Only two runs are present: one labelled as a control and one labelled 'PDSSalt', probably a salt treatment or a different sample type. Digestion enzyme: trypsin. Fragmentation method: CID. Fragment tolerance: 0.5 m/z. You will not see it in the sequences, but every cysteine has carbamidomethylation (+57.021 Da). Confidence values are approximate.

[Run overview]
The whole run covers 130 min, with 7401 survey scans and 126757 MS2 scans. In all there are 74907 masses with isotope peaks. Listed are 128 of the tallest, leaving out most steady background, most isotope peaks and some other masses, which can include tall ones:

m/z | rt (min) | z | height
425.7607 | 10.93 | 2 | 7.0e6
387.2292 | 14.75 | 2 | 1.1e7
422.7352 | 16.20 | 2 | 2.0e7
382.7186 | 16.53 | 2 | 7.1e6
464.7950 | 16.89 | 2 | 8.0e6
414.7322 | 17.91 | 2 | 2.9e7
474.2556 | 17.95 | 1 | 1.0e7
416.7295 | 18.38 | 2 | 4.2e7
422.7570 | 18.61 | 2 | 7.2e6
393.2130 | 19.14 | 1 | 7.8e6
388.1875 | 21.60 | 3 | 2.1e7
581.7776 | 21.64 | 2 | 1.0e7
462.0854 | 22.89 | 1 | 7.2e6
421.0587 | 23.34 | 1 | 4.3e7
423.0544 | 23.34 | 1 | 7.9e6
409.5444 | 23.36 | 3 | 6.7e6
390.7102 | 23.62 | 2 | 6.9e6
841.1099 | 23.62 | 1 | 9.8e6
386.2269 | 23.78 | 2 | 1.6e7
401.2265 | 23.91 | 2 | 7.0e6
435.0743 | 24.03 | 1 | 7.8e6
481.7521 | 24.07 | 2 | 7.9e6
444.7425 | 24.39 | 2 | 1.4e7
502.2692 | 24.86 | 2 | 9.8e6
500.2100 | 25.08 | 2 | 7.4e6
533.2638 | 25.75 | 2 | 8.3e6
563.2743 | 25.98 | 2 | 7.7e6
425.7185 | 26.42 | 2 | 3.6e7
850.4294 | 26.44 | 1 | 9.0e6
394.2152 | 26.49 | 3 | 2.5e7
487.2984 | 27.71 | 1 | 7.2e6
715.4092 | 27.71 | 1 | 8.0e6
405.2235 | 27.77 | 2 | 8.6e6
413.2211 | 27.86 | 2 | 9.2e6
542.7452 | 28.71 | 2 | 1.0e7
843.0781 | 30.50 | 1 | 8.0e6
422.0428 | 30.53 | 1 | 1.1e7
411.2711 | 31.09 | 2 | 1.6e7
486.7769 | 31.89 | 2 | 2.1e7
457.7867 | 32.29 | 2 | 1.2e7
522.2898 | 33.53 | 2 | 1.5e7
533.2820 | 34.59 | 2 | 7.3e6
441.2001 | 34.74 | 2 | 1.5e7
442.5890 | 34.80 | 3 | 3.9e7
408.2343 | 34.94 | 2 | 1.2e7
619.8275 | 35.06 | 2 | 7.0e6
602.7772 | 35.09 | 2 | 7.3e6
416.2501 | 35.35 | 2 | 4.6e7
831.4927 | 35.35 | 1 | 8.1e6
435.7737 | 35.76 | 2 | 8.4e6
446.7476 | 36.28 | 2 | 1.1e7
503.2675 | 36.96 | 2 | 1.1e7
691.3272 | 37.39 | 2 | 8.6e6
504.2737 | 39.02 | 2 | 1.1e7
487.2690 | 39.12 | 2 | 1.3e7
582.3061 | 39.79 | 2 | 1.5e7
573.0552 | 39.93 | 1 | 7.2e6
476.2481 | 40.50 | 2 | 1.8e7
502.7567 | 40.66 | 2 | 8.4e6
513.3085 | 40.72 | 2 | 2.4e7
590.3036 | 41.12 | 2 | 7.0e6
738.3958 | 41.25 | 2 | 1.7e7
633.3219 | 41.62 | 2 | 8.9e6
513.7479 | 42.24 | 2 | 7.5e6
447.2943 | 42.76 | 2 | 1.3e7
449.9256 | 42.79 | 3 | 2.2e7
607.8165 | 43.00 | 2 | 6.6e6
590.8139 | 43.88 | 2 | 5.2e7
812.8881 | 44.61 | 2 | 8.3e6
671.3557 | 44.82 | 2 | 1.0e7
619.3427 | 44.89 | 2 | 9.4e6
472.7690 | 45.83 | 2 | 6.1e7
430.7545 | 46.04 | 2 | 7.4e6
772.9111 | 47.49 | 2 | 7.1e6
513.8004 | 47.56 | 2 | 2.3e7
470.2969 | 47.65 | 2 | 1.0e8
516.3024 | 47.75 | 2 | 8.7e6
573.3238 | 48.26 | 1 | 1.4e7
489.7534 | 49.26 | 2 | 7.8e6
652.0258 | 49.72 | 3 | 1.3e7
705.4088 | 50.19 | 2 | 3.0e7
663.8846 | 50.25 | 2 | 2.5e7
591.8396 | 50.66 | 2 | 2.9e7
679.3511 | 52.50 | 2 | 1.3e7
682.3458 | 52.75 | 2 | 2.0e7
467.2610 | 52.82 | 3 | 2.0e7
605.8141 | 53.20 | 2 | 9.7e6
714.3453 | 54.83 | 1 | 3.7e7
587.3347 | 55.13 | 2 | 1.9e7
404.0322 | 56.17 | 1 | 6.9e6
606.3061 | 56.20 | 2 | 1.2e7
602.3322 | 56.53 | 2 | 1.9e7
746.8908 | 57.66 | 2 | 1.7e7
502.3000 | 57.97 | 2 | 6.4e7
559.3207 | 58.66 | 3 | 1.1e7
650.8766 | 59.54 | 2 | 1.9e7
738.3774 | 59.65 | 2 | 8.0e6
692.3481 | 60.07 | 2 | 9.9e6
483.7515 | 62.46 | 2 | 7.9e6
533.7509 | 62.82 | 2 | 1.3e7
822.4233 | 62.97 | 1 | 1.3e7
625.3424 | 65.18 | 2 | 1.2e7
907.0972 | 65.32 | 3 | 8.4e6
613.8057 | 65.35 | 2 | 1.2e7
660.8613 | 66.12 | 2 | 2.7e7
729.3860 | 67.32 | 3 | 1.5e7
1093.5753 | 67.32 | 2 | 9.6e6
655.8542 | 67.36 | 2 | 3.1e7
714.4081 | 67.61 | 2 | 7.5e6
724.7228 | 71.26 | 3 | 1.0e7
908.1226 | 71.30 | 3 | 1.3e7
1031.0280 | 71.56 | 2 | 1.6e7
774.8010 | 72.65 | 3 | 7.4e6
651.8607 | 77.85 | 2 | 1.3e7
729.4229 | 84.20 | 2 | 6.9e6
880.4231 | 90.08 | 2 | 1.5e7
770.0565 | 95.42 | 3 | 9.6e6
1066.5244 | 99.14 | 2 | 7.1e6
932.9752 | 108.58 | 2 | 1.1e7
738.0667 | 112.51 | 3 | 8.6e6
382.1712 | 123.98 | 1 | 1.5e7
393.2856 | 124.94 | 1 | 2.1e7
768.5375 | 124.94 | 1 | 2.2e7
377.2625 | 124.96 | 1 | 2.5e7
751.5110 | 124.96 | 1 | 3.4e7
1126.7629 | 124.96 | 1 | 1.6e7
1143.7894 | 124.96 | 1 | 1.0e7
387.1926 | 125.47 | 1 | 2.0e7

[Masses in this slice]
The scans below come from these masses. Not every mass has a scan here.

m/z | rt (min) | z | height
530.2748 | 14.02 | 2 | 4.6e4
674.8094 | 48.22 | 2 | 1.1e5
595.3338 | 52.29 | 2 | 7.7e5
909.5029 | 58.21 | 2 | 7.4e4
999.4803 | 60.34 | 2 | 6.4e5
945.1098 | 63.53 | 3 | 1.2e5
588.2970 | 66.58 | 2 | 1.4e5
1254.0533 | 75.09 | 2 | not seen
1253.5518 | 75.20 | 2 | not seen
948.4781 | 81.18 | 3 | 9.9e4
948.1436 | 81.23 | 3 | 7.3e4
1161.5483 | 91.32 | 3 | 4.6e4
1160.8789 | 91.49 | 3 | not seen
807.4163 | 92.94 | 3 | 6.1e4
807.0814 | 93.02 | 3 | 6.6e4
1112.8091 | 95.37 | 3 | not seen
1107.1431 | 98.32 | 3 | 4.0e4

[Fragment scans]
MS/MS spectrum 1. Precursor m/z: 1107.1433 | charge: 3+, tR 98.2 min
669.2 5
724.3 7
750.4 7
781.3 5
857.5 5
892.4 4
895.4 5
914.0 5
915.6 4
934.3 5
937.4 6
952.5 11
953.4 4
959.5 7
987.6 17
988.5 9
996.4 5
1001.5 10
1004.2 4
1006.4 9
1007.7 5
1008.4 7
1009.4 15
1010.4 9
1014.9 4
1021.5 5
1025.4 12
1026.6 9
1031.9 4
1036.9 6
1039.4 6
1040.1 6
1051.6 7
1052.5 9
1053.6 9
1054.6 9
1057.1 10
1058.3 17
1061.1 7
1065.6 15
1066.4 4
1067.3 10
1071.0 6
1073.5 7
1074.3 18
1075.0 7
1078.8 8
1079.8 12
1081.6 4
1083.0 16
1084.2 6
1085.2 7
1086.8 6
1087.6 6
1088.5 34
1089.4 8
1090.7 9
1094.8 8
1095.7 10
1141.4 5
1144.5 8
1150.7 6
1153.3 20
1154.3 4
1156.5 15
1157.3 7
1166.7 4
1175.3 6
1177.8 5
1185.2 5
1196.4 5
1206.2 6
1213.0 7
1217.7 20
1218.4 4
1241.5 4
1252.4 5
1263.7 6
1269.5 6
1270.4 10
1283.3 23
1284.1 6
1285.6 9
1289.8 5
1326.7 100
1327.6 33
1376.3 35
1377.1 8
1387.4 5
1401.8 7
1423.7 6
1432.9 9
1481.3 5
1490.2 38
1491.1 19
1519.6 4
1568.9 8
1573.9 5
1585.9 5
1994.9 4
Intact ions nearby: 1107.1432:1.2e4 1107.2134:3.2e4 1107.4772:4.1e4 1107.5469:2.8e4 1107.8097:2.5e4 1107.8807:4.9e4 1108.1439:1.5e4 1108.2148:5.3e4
Possible sequences:
  EGMGGSGGADMHSPFDIFEQLFGGGGGGFGGGSSR | 90%
Peak identities: y8 at 724.3, y9 at 781.3, y11 at 895.4, y12 at 952.5, y13 at 1009.4, y14 at 1156.5, y15 at 1269.5, y21 2+ at 1025.4, y32 3+ at 1001.5, b24 2+ at 1213.0, b25 2+ at 1241.5, b26 2+ at 1270.4, b28 2+ at 1326.7, y12 isotope at 953.4, y13 isotope at 1010.4, y14 isotope at 1157.3

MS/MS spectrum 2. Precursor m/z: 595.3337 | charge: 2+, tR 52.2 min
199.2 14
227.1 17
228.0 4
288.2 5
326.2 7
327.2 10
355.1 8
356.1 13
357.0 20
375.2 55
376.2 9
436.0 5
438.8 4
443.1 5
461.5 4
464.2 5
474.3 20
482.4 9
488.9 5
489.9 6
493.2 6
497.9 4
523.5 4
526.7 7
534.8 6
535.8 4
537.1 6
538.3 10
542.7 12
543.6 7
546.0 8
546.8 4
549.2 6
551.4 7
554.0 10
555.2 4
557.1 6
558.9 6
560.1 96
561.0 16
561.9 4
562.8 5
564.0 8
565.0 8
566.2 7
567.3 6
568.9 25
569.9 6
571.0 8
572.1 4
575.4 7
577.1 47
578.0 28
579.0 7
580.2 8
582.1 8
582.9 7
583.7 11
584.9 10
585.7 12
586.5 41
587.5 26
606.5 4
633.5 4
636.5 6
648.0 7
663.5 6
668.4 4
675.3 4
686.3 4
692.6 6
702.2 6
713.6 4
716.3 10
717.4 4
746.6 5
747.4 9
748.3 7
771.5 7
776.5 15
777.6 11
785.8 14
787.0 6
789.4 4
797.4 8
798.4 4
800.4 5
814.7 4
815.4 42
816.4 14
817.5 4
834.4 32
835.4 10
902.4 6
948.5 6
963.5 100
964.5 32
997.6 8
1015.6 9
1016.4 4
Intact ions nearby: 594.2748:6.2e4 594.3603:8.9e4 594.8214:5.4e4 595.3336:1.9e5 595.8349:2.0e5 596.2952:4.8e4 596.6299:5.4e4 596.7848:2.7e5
Possible sequences:
  LIESCLVSIR | 99%
Peak identities: y2 at 288.2, y3 at 375.2, y4 at 474.3, y6 at 747.4, y7 at 834.4, y8 at 963.5, y8 2+ at 482.4, b2 at 227.1, b3 at 356.1, b6 at 716.3, b7 at 815.4, b8 at 902.4, b9 at 1015.6, b7-H2O at 797.4, b9-H2O at 997.6, a2 at 199.2, prec-H2O 2+ at 586.5, y3 isotope at 376.2, b6 isotope at 717.4, b7-H2O isotope at 798.4, y7 isotope at 835.4, y8 isotope at 964.5, b9 isotope at 1016.4

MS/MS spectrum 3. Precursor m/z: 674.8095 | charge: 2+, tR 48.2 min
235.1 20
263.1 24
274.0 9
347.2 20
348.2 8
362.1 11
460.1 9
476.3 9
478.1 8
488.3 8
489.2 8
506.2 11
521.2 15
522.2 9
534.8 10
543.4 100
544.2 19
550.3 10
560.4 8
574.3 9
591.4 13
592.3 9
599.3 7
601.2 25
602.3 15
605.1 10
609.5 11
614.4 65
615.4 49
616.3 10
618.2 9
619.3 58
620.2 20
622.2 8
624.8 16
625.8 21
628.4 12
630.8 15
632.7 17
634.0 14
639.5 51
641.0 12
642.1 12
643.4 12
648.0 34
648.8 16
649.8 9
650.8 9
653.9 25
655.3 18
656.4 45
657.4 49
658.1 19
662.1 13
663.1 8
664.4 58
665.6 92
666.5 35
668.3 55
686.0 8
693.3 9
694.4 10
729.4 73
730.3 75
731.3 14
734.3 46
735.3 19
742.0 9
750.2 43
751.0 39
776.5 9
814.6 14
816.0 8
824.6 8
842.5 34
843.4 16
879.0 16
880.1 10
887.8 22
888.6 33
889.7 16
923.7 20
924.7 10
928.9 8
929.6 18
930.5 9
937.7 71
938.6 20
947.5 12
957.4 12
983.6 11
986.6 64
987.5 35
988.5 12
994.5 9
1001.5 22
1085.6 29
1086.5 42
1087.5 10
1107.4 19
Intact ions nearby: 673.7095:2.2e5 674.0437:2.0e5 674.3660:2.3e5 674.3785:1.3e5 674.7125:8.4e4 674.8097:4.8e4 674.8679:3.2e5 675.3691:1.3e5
Possible sequences:
  MMENIDPEEIK | 90%
Peak identities: y5 at 615.4, y6 at 730.3, y7 at 843.4, y8 at 957.4, y9 at 1086.5, y10 2+ at 609.5, b2 at 263.1, b4 at 506.2, b5 at 619.3, b6 at 734.3, b4-H2O at 488.3, b4-NH3 at 489.2, a2 at 235.1, prec-H2O 2+ at 665.6, y5 isotope at 616.3, b5 isotope at 620.2, y6 isotope at 731.3, b6 isotope at 735.3, y9 isotope at 1087.5

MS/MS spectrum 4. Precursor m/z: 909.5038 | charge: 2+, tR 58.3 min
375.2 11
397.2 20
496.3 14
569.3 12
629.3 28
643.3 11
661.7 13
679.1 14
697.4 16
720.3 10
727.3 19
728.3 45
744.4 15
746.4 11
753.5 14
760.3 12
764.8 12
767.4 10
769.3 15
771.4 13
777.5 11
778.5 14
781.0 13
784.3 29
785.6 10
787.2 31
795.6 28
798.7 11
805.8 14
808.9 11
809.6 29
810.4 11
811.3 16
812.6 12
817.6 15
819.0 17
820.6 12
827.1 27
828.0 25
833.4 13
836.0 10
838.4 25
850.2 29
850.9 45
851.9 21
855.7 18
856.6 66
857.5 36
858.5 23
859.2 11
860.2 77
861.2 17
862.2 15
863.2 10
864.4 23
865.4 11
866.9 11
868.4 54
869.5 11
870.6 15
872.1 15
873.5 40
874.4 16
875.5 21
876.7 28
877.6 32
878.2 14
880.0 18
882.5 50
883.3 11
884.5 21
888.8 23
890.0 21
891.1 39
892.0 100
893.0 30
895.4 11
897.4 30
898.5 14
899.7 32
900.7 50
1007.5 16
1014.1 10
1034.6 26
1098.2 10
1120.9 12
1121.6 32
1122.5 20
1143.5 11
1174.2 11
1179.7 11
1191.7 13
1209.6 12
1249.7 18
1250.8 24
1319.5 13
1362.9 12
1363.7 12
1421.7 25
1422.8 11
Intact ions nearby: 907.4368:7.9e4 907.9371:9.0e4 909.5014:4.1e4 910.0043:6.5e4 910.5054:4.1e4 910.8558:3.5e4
Possible sequences:
  VEQVLQSQPSLIVSYK | 99%
Peak identities: y3 at 397.2, y4 at 496.3, y7 at 809.6, y9 at 1034.6, y10 at 1121.6, y11 at 1249.7, y12 at 1362.9, y14 2+ at 795.6, y15 2+ at 860.2, b5 at 569.3, b6 at 697.4, b7 at 784.3, b11 at 1209.6, b13 at 1421.7, b7-NH3 at 767.4, b8-NH3 at 895.4, b11-H2O at 1191.7, prec-H2O 2+ at 900.7, y10 isotope at 1122.5, y12 isotope at 1363.7, b13 isotope at 1422.8

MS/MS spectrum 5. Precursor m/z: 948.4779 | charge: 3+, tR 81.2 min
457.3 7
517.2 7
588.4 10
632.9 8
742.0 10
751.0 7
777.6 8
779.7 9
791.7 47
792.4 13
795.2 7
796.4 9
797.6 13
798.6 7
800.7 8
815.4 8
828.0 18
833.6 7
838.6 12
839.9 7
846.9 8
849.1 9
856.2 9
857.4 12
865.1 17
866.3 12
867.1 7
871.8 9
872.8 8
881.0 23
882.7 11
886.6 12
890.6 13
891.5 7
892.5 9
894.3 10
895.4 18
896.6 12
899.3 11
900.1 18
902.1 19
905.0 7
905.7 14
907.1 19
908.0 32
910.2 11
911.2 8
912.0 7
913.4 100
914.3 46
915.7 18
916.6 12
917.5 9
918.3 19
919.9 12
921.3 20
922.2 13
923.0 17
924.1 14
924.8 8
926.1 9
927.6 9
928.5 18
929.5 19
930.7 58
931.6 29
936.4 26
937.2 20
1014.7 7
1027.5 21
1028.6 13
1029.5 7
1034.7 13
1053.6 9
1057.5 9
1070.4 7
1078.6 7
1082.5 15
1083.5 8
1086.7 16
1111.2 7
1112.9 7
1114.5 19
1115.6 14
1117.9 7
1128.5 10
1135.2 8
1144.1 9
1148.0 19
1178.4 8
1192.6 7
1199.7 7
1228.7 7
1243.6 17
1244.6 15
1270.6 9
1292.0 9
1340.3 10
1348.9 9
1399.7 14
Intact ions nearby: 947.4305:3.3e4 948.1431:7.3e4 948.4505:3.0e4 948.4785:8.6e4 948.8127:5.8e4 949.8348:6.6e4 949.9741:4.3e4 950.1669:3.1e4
Possible sequences:
  ELSNLEELQTLETVESNPDLAEQLK picked at isotope +1 | 95%
Peak identities: y4 at 517.2, y5 at 588.4, y8 at 913.4, y8 2+ at 457.3, y9 at 1027.5, y10 at 1114.5, y11 at 1243.6, y18 2+ at 1014.7, y20 2+ at 1144.1, b7 at 815.4, b8 at 928.5, b11 at 1270.6, b12 at 1399.7, b13 2+ at 751.0, b15 2+ at 865.1, y8-H2O at 895.4, b13-H2O 2+ at 742.0, b14-H2O 2+ at 791.7, y8-H2O isotope at 896.6, y8 isotope at 914.3, y9 isotope at 1028.6, y10 isotope at 1115.6, y11 isotope at 1244.6

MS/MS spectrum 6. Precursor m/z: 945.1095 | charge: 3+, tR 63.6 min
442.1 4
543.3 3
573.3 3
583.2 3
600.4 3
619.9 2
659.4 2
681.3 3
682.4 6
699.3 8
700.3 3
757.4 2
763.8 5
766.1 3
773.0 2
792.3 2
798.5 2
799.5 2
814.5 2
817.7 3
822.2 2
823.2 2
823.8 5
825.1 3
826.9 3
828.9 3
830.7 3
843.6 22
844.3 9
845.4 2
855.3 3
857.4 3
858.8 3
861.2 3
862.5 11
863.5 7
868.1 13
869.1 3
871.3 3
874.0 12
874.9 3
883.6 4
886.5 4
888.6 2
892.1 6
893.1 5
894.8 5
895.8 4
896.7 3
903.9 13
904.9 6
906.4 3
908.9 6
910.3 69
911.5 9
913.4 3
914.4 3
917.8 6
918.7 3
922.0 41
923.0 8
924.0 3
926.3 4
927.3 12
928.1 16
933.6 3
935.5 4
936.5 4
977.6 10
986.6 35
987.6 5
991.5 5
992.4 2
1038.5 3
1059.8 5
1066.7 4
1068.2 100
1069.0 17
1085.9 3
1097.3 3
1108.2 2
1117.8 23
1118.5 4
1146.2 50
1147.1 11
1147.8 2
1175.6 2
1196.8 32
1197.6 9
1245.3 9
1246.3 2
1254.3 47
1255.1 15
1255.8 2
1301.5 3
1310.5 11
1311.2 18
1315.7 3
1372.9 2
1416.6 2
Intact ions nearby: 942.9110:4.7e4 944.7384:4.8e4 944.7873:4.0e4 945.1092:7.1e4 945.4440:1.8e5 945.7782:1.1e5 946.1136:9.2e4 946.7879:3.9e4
Possible sequences:
  VNIDTGVYEPVDDEGTNEEALAHFAK | 99%
Peak identities: y5 at 573.3, y8 at 886.5, y13 at 1416.6, y17 2+ at 922.0, y18 2+ at 986.6, y19 2+ at 1068.2, y20 2+ at 1117.8, y21 2+ at 1146.2, y22 2+ at 1196.8, y23 2+ at 1254.3, y24 2+ at 1310.5, b4 at 442.1, b5 at 543.3, b6 at 600.4, b7 at 699.3, b8 at 862.5, b9 at 991.5, b17 2+ at 910.3, y18-H2O 2+ at 977.6, y23-H2O 2+ at 1245.3, b8-H2O or b16-H2O 2+ at 844.3, b7 isotope at 700.3, b8 isotope at 863.5, b9 isotope at 992.4

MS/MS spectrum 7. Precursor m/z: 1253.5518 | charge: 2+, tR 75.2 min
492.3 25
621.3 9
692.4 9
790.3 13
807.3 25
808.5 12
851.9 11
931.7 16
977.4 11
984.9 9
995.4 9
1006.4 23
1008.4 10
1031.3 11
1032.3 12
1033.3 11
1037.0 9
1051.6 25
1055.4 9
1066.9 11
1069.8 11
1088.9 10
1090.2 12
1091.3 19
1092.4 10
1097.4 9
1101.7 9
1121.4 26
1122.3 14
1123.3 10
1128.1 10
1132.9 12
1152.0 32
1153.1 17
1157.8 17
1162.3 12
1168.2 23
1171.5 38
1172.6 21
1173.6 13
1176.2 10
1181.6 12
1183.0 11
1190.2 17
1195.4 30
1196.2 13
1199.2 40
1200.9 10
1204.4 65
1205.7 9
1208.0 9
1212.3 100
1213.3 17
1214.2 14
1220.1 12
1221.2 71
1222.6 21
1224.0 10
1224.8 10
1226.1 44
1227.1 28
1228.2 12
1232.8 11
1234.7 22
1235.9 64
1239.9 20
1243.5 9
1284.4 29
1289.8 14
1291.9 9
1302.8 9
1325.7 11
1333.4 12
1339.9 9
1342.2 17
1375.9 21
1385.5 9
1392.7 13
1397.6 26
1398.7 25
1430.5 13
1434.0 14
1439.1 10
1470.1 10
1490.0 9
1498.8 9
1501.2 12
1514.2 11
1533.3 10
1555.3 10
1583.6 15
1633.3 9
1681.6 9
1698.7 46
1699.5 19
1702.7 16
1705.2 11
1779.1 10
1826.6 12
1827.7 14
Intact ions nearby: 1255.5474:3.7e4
Possible sequences:
  EDISSFEN[Deamidated]GEIYDQADAEGFIR | 98%
Peak identities: y4 at 492.3, y5 at 621.3, y6 at 692.4, y7 at 807.3, y9 at 1006.4, y10 at 1121.4, y11 at 1284.4, y12 at 1397.6, y14 at 1583.6, y15 at 1698.7, b12 at 1385.5, b10-H2O at 1091.3, b11-H2O at 1204.4, b7-H2O or y7-NH3 at 790.3, b15-H2O or y15-NH3 at 1681.6, y7 isotope at 808.5, b10-H2O isotope at 1092.4, y10 isotope at 1122.3, y12 isotope at 1398.7

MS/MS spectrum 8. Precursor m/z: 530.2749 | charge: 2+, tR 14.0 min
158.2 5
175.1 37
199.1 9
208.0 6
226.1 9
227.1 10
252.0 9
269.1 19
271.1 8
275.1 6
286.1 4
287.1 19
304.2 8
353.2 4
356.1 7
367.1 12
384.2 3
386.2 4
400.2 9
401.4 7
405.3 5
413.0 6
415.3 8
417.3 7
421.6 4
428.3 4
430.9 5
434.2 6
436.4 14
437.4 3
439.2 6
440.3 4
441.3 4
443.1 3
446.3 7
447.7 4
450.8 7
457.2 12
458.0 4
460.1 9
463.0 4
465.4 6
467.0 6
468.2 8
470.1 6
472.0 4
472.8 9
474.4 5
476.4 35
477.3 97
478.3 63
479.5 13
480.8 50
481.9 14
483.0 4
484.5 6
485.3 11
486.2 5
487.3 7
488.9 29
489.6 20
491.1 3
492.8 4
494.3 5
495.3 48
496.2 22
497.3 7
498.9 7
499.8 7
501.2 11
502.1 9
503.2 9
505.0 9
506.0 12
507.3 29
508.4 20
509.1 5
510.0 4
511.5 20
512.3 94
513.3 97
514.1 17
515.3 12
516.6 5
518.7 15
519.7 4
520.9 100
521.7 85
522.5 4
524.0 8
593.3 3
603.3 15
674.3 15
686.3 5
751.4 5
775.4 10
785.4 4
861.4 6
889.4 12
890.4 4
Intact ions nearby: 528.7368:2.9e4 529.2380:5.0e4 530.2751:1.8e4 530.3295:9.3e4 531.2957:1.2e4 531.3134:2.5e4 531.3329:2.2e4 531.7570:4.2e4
Possible sequences:
  VANTANDVGAK | 95%
Peak identities: y3 at 275.1, y6 at 603.3, y7 at 674.3, y8 at 775.4, y9 at 889.4, y10 2+ at 480.8, b4 at 386.2, b5 at 457.2, b7 at 686.3, b8 at 785.4, b5-H2O at 439.2, prec-H2O 2+ at 520.9, y9 isotope at 890.4

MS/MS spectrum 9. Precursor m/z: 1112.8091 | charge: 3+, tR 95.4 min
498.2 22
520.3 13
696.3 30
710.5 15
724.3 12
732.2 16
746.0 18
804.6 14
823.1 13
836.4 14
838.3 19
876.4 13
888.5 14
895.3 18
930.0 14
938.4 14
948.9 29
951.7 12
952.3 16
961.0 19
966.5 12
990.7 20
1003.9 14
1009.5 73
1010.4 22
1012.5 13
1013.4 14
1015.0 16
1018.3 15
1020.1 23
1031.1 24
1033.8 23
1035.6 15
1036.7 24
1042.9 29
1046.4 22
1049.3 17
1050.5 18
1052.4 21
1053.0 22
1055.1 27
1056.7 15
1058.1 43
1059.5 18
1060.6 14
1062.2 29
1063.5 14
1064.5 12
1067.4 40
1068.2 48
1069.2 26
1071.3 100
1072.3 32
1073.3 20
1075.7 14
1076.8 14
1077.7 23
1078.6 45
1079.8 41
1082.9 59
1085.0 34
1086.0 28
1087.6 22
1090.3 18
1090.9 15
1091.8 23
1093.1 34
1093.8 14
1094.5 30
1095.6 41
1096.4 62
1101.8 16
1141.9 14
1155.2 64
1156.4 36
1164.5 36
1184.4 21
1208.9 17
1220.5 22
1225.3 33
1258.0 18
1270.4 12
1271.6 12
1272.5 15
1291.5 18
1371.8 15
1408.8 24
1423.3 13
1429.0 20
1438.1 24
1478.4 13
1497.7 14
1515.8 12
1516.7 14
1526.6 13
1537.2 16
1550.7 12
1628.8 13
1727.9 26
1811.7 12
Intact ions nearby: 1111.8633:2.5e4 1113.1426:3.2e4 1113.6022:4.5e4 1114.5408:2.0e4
Possible sequences:
  EGMGGSGGADM[Oxidation]HSPFDIFEQLFGGGGGGFGGGSSR picked at isotope +1 | 45%
  EGMGGGGSSDMHSPFDIFEQLFGGGGGGFGGGSSR picked at isotope +1 | 25%
  EGM[Oxidation]GGSGGADMHSPFDIFEQLFGGGGGGFGGGSSR picked at isotope +1 | 20%
Peak identities for the first candidate: y6 at 520.3, y8 at 724.3, y10 at 838.3, y11 at 895.3, y12 at 952.3, y13 at 1009.5, y14 at 1156.4, y17 at 1526.6, y20 2+ at 951.7, b11 at 966.5, b22 2+ at 1164.5, b29 2+ at 1408.8, b19-H2O 2+ at 961.0, b22-H2O 2+ at 1155.2, y13 isotope at 1010.4

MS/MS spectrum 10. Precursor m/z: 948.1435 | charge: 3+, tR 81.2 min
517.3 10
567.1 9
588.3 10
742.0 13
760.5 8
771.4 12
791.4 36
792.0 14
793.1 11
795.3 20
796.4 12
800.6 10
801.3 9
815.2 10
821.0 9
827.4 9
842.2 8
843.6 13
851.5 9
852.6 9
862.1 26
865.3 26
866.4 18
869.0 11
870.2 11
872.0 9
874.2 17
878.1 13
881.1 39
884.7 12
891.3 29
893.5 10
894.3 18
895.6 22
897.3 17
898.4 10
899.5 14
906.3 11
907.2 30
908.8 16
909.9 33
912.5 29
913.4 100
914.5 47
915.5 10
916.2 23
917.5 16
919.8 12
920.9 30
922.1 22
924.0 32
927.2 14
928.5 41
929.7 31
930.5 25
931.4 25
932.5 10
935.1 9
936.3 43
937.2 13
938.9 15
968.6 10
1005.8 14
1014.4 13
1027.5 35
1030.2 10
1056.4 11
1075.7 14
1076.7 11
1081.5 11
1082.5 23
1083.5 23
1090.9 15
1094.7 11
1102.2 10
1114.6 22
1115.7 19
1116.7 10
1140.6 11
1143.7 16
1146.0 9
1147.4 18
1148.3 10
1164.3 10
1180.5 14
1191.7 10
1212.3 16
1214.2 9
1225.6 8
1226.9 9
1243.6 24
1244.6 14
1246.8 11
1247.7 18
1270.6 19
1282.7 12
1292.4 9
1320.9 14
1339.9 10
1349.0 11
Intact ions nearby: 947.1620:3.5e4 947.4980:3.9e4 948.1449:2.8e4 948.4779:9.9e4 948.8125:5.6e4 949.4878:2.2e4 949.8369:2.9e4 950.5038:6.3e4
Possible sequences:
  ELSNLEELQTLETVESNPDLAEQLK | 99%
Peak identities: y4 at 517.3, y5 at 588.3, y8 at 913.4, y9 at 1027.5, y10 at 1114.6, y11 at 1243.6, y15 2+ at 843.6, y20 2+ at 1143.7, b8 at 928.5, b9 at 1056.4, b11 at 1270.6, y11-H2O at 1225.6, b14-H2O 2+ at 791.4, y8 isotope at 914.5, y10 isotope at 1115.7, y11 isotope at 1244.6

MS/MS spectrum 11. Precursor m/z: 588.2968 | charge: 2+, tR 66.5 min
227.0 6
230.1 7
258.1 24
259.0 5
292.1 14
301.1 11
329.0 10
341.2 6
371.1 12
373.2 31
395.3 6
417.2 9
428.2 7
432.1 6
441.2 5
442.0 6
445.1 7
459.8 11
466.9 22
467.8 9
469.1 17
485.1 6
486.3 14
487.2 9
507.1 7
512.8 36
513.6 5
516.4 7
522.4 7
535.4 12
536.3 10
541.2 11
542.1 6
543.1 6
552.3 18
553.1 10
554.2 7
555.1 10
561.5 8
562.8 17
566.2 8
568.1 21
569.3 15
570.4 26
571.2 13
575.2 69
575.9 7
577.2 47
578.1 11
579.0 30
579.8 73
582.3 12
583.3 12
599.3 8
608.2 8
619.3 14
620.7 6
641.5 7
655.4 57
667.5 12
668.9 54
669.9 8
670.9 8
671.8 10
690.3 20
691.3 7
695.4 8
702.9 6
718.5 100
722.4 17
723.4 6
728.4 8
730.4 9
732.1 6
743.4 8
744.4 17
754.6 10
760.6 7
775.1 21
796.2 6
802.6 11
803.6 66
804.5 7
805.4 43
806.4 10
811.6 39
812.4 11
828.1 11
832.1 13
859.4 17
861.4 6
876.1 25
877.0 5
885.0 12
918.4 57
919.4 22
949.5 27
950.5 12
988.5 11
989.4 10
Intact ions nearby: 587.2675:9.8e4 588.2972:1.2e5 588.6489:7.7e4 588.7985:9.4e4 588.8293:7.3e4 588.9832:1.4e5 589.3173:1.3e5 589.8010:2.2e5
Possible sequences:
  WALDICELR | 99%
Peak identities: y3 at 417.2, y4 at 577.2, y5 at 690.3, y6 at 805.4, y7 at 918.4, y7 2+ at 459.8, b2 at 258.1, b3 at 371.1, b4 at 486.3, b5 at 599.3, a2 at 230.1, prec-H2O 2+ at 579.0, y4 isotope at 578.1, y5 isotope at 691.3, y6 isotope at 806.4, y7 isotope at 919.4

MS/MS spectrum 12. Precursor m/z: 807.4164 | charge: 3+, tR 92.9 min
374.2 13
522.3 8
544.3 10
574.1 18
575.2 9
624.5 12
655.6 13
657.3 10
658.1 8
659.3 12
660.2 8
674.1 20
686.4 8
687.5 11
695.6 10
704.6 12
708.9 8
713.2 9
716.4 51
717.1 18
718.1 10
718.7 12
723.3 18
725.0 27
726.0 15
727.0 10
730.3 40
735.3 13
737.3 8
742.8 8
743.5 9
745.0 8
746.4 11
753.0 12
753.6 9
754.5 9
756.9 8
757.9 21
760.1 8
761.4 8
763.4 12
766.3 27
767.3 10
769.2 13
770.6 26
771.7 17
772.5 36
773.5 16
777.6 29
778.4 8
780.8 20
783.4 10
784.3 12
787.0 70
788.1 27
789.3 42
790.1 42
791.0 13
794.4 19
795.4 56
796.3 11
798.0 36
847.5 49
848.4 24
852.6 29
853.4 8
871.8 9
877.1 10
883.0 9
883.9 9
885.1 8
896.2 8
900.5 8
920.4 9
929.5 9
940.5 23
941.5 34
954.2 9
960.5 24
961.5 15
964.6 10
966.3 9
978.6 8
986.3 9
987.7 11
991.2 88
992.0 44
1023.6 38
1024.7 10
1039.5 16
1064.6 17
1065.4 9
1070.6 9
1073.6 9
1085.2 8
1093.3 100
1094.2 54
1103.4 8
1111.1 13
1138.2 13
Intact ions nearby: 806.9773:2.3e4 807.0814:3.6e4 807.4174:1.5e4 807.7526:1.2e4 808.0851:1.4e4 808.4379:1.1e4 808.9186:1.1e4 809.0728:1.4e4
Possible sequences:
  AYGFTDAGDLVHVLLMGDVANLK picked at isotope +1 | 99%
Peak identities: y3 at 374.2, y5 at 544.3, y6 at 659.3, y7 at 716.4, y9 at 960.5, y10 at 1073.6, y12 2+ at 655.6, y14 2+ at 761.4, y17 2+ at 883.0, y18 2+ at 940.5, y19 2+ at 991.2, y20 2+ at 1064.6, y21 2+ at 1093.3, b8 at 783.4, b12 2+ at 624.5, b13 2+ at 674.1, b14 2+ at 730.3, b15 2+ at 787.0, b16 2+ at 852.6, b20 2+ at 1023.6, y8 or y16 2+ at 847.5, y9 isotope at 961.5

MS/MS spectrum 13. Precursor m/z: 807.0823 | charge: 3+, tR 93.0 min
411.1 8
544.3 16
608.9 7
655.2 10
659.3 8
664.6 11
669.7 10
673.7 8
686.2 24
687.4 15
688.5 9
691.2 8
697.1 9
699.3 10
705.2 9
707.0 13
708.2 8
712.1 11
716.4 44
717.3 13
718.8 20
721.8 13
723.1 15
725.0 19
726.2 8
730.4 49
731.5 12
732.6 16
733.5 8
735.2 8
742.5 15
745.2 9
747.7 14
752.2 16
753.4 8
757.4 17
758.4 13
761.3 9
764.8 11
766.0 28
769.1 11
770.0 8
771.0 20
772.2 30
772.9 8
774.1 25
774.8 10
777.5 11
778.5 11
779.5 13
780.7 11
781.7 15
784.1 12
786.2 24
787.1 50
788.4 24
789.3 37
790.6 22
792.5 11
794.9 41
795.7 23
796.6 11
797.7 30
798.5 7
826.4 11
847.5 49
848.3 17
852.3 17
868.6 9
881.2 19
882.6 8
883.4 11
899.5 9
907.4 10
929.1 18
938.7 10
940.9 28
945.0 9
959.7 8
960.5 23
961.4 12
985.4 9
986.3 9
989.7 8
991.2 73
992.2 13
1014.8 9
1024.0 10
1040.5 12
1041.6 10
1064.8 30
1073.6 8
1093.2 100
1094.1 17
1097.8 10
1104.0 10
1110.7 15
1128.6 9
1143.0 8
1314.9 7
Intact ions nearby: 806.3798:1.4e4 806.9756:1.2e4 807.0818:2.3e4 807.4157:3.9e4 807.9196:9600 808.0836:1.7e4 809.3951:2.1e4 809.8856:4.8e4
Possible sequences:
  AYGFTDAGDLVHVLLMGDVANLK | 99%
Peak identities: y5 at 544.3, y6 at 659.3, y7 at 716.4, y9 at 960.5, y10 at 1073.6, y13 2+ at 705.2, y19 2+ at 991.2, y20 2+ at 1064.8, y21 2+ at 1093.2, b7 at 726.2, b11 at 1110.7, b13 2+ at 673.7, b14 2+ at 730.4, b15 2+ at 787.1, b17 2+ at 881.2, b18 2+ at 938.7, a4 at 411.1, y8 or y16 2+ at 847.5, y7 isotope at 717.3, y9 isotope at 961.4

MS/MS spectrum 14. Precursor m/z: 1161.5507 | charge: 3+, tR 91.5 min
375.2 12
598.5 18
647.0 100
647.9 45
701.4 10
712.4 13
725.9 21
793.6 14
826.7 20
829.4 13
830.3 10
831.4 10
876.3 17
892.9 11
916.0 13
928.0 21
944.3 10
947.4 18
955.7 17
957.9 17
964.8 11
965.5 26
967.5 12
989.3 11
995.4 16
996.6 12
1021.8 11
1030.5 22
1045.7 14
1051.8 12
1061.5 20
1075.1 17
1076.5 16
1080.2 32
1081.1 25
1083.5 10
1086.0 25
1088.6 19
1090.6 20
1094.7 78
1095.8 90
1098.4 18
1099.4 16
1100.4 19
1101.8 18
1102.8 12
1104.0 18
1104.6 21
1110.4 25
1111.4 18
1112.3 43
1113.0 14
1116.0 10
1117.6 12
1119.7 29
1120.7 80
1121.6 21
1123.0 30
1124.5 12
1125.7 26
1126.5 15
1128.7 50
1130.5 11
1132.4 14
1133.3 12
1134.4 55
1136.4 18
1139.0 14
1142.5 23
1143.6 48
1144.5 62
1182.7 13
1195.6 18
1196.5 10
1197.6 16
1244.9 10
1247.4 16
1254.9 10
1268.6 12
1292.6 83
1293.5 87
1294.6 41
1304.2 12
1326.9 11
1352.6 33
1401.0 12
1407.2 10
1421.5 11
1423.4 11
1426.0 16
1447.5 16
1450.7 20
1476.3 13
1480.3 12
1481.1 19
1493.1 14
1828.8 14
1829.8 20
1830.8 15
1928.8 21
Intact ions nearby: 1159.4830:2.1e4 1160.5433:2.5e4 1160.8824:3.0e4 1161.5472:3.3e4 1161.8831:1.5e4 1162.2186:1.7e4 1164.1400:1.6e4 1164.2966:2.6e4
Possible sequences:
  ETILLDGCDFEHWLVVMEPPPGDGANPDVTR picked at isotope +3 | 90%
Peak identities: y3 at 375.2, y6 at 701.4, y8 at 829.4, y9 at 944.3, y11 at 1098.4, y12 at 1195.6, y12 2+ at 598.5, y13 at 1292.6, y13 2+ at 647.0, y14 at 1421.5, y16 2+ at 826.7, y17 2+ at 876.3, b11 at 1293.5, b15 at 1828.8, b16 2+ at 964.8, b17 2+ at 1030.5, b22 2+ at 1268.6, b26 2+ at 1447.5, b16-H2O 2+ at 955.7, b20-H2O 2+ at 1182.7, y11 isotope at 1099.4, y12 isotope at 1196.5, b11 isotope at 1294.6, b15 isotope at 1829.8

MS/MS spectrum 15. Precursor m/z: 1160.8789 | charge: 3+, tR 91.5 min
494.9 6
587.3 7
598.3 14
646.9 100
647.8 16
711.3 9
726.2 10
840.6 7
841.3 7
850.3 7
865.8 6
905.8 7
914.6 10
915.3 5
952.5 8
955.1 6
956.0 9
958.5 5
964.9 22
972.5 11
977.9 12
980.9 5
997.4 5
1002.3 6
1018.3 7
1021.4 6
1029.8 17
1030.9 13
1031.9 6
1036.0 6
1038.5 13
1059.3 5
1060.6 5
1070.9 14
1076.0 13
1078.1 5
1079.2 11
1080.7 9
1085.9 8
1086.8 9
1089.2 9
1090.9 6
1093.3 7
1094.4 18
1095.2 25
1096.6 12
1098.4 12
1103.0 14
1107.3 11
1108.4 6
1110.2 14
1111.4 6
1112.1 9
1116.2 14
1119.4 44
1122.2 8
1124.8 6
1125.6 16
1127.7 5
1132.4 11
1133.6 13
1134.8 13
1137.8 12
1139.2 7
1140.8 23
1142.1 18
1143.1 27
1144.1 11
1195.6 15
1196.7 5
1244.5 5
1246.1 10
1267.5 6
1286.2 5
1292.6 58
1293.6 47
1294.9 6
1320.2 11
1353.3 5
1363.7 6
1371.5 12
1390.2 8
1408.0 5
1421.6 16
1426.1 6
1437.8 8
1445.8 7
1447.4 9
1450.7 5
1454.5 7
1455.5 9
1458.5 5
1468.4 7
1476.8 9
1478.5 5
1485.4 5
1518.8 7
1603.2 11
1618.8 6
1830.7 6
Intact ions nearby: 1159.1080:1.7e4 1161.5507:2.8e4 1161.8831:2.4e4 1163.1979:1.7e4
Possible sequences:
  ETILLDGCDFEHWLVVMEPPPGDGANPDVTR picked at isotope +1 | 90%
Peak identities: y5 at 587.3, y11 at 1098.4, y12 at 1195.6, y12 2+ at 598.3, y13 at 1292.6, y13 2+ at 646.9, y14 at 1421.6, y14 2+ at 711.3, y26 2+ at 1455.5, b17 2+ at 1029.8, b19 2+ at 1143.1, b25 2+ at 1390.2, b26 2+ at 1447.4, b29 2+ at 1603.2, b16 2+ or y26-H2O 3+ at 964.9, y20 2+ or b18 2+ at 1094.4, y12 isotope at 1196.7

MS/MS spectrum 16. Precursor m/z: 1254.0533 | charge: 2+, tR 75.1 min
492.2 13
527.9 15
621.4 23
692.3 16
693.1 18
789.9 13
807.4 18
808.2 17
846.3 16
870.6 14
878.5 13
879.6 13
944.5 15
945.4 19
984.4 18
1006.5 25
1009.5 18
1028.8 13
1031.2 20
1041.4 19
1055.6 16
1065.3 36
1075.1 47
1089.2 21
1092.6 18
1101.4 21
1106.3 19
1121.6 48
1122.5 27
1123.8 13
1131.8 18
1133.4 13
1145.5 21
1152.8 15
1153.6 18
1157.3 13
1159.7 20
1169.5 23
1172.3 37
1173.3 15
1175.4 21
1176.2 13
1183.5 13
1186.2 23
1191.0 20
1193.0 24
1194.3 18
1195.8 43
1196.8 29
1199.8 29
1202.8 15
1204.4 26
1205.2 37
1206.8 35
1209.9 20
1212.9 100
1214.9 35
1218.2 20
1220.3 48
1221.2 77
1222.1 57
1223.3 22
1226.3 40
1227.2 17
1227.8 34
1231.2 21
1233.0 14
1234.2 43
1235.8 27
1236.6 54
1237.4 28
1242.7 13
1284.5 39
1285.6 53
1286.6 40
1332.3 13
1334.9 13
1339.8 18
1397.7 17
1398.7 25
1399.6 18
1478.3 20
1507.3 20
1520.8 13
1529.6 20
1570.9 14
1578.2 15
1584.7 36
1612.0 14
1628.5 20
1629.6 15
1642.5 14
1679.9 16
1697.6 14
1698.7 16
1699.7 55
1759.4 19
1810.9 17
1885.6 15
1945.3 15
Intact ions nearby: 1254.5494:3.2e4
Possible sequences:
  EDISSFEN[Deamidated]GEIYDQADAEGFIR picked at isotope +1 | 90%
Peak identities: y4 at 492.2, y5 at 621.4, y6 at 692.3, y7 at 807.4, y8 at 878.5, y9 at 1006.5, y10 at 1121.6, y11 at 1284.5, y12 at 1397.7, y19 2+ at 1075.1, y20 2+ at 1131.8, b14 at 1628.5, b15 at 1699.7, b17 at 1885.6, y10 isotope at 1122.5, b14 isotope at 1629.6

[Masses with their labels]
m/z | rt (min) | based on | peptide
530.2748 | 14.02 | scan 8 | VANTANDVGAK
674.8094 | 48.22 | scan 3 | MMENIDPEEIK
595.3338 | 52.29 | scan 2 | LIESCLVSIR
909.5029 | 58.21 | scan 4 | VEQVLQSQPSLIVSYK
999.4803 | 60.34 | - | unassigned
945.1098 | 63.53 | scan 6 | VNIDTGVYEPVDDEGTNEEALAHFAK
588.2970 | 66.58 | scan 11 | WALDICELR
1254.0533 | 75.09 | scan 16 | EDISSFEN[Deamidated]GEIYDQADAEGFIR picked at isotope +1
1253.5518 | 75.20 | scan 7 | EDISSFEN[Deamidated]GEIYDQADAEGFIR
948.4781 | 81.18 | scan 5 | ELSNLEELQTLETVESNPDLAEQLK picked at isotope +1
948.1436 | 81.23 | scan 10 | ELSNLEELQTLETVESNPDLAEQLK
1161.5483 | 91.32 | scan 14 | ETILLDGCDFEHWLVVMEPPPGDGANPDVTR picked at isotope +3
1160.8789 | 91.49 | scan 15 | ETILLDGCDFEHWLVVMEPPPGDGANPDVTR picked at isotope +1
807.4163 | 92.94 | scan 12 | AYGFTDAGDLVHVLLMGDVANLK picked at isotope +1
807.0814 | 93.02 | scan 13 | AYGFTDAGDLVHVLLMGDVANLK
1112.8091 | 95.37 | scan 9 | EGMGGSGGADM[Oxidation]HSPFDIFEQLFGGGGGGFGGGSSR picked at isotope +1 (only a guess)
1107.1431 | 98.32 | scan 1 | EGMGGSGGADMHSPFDIFEQLFGGGGGGFGGGSSR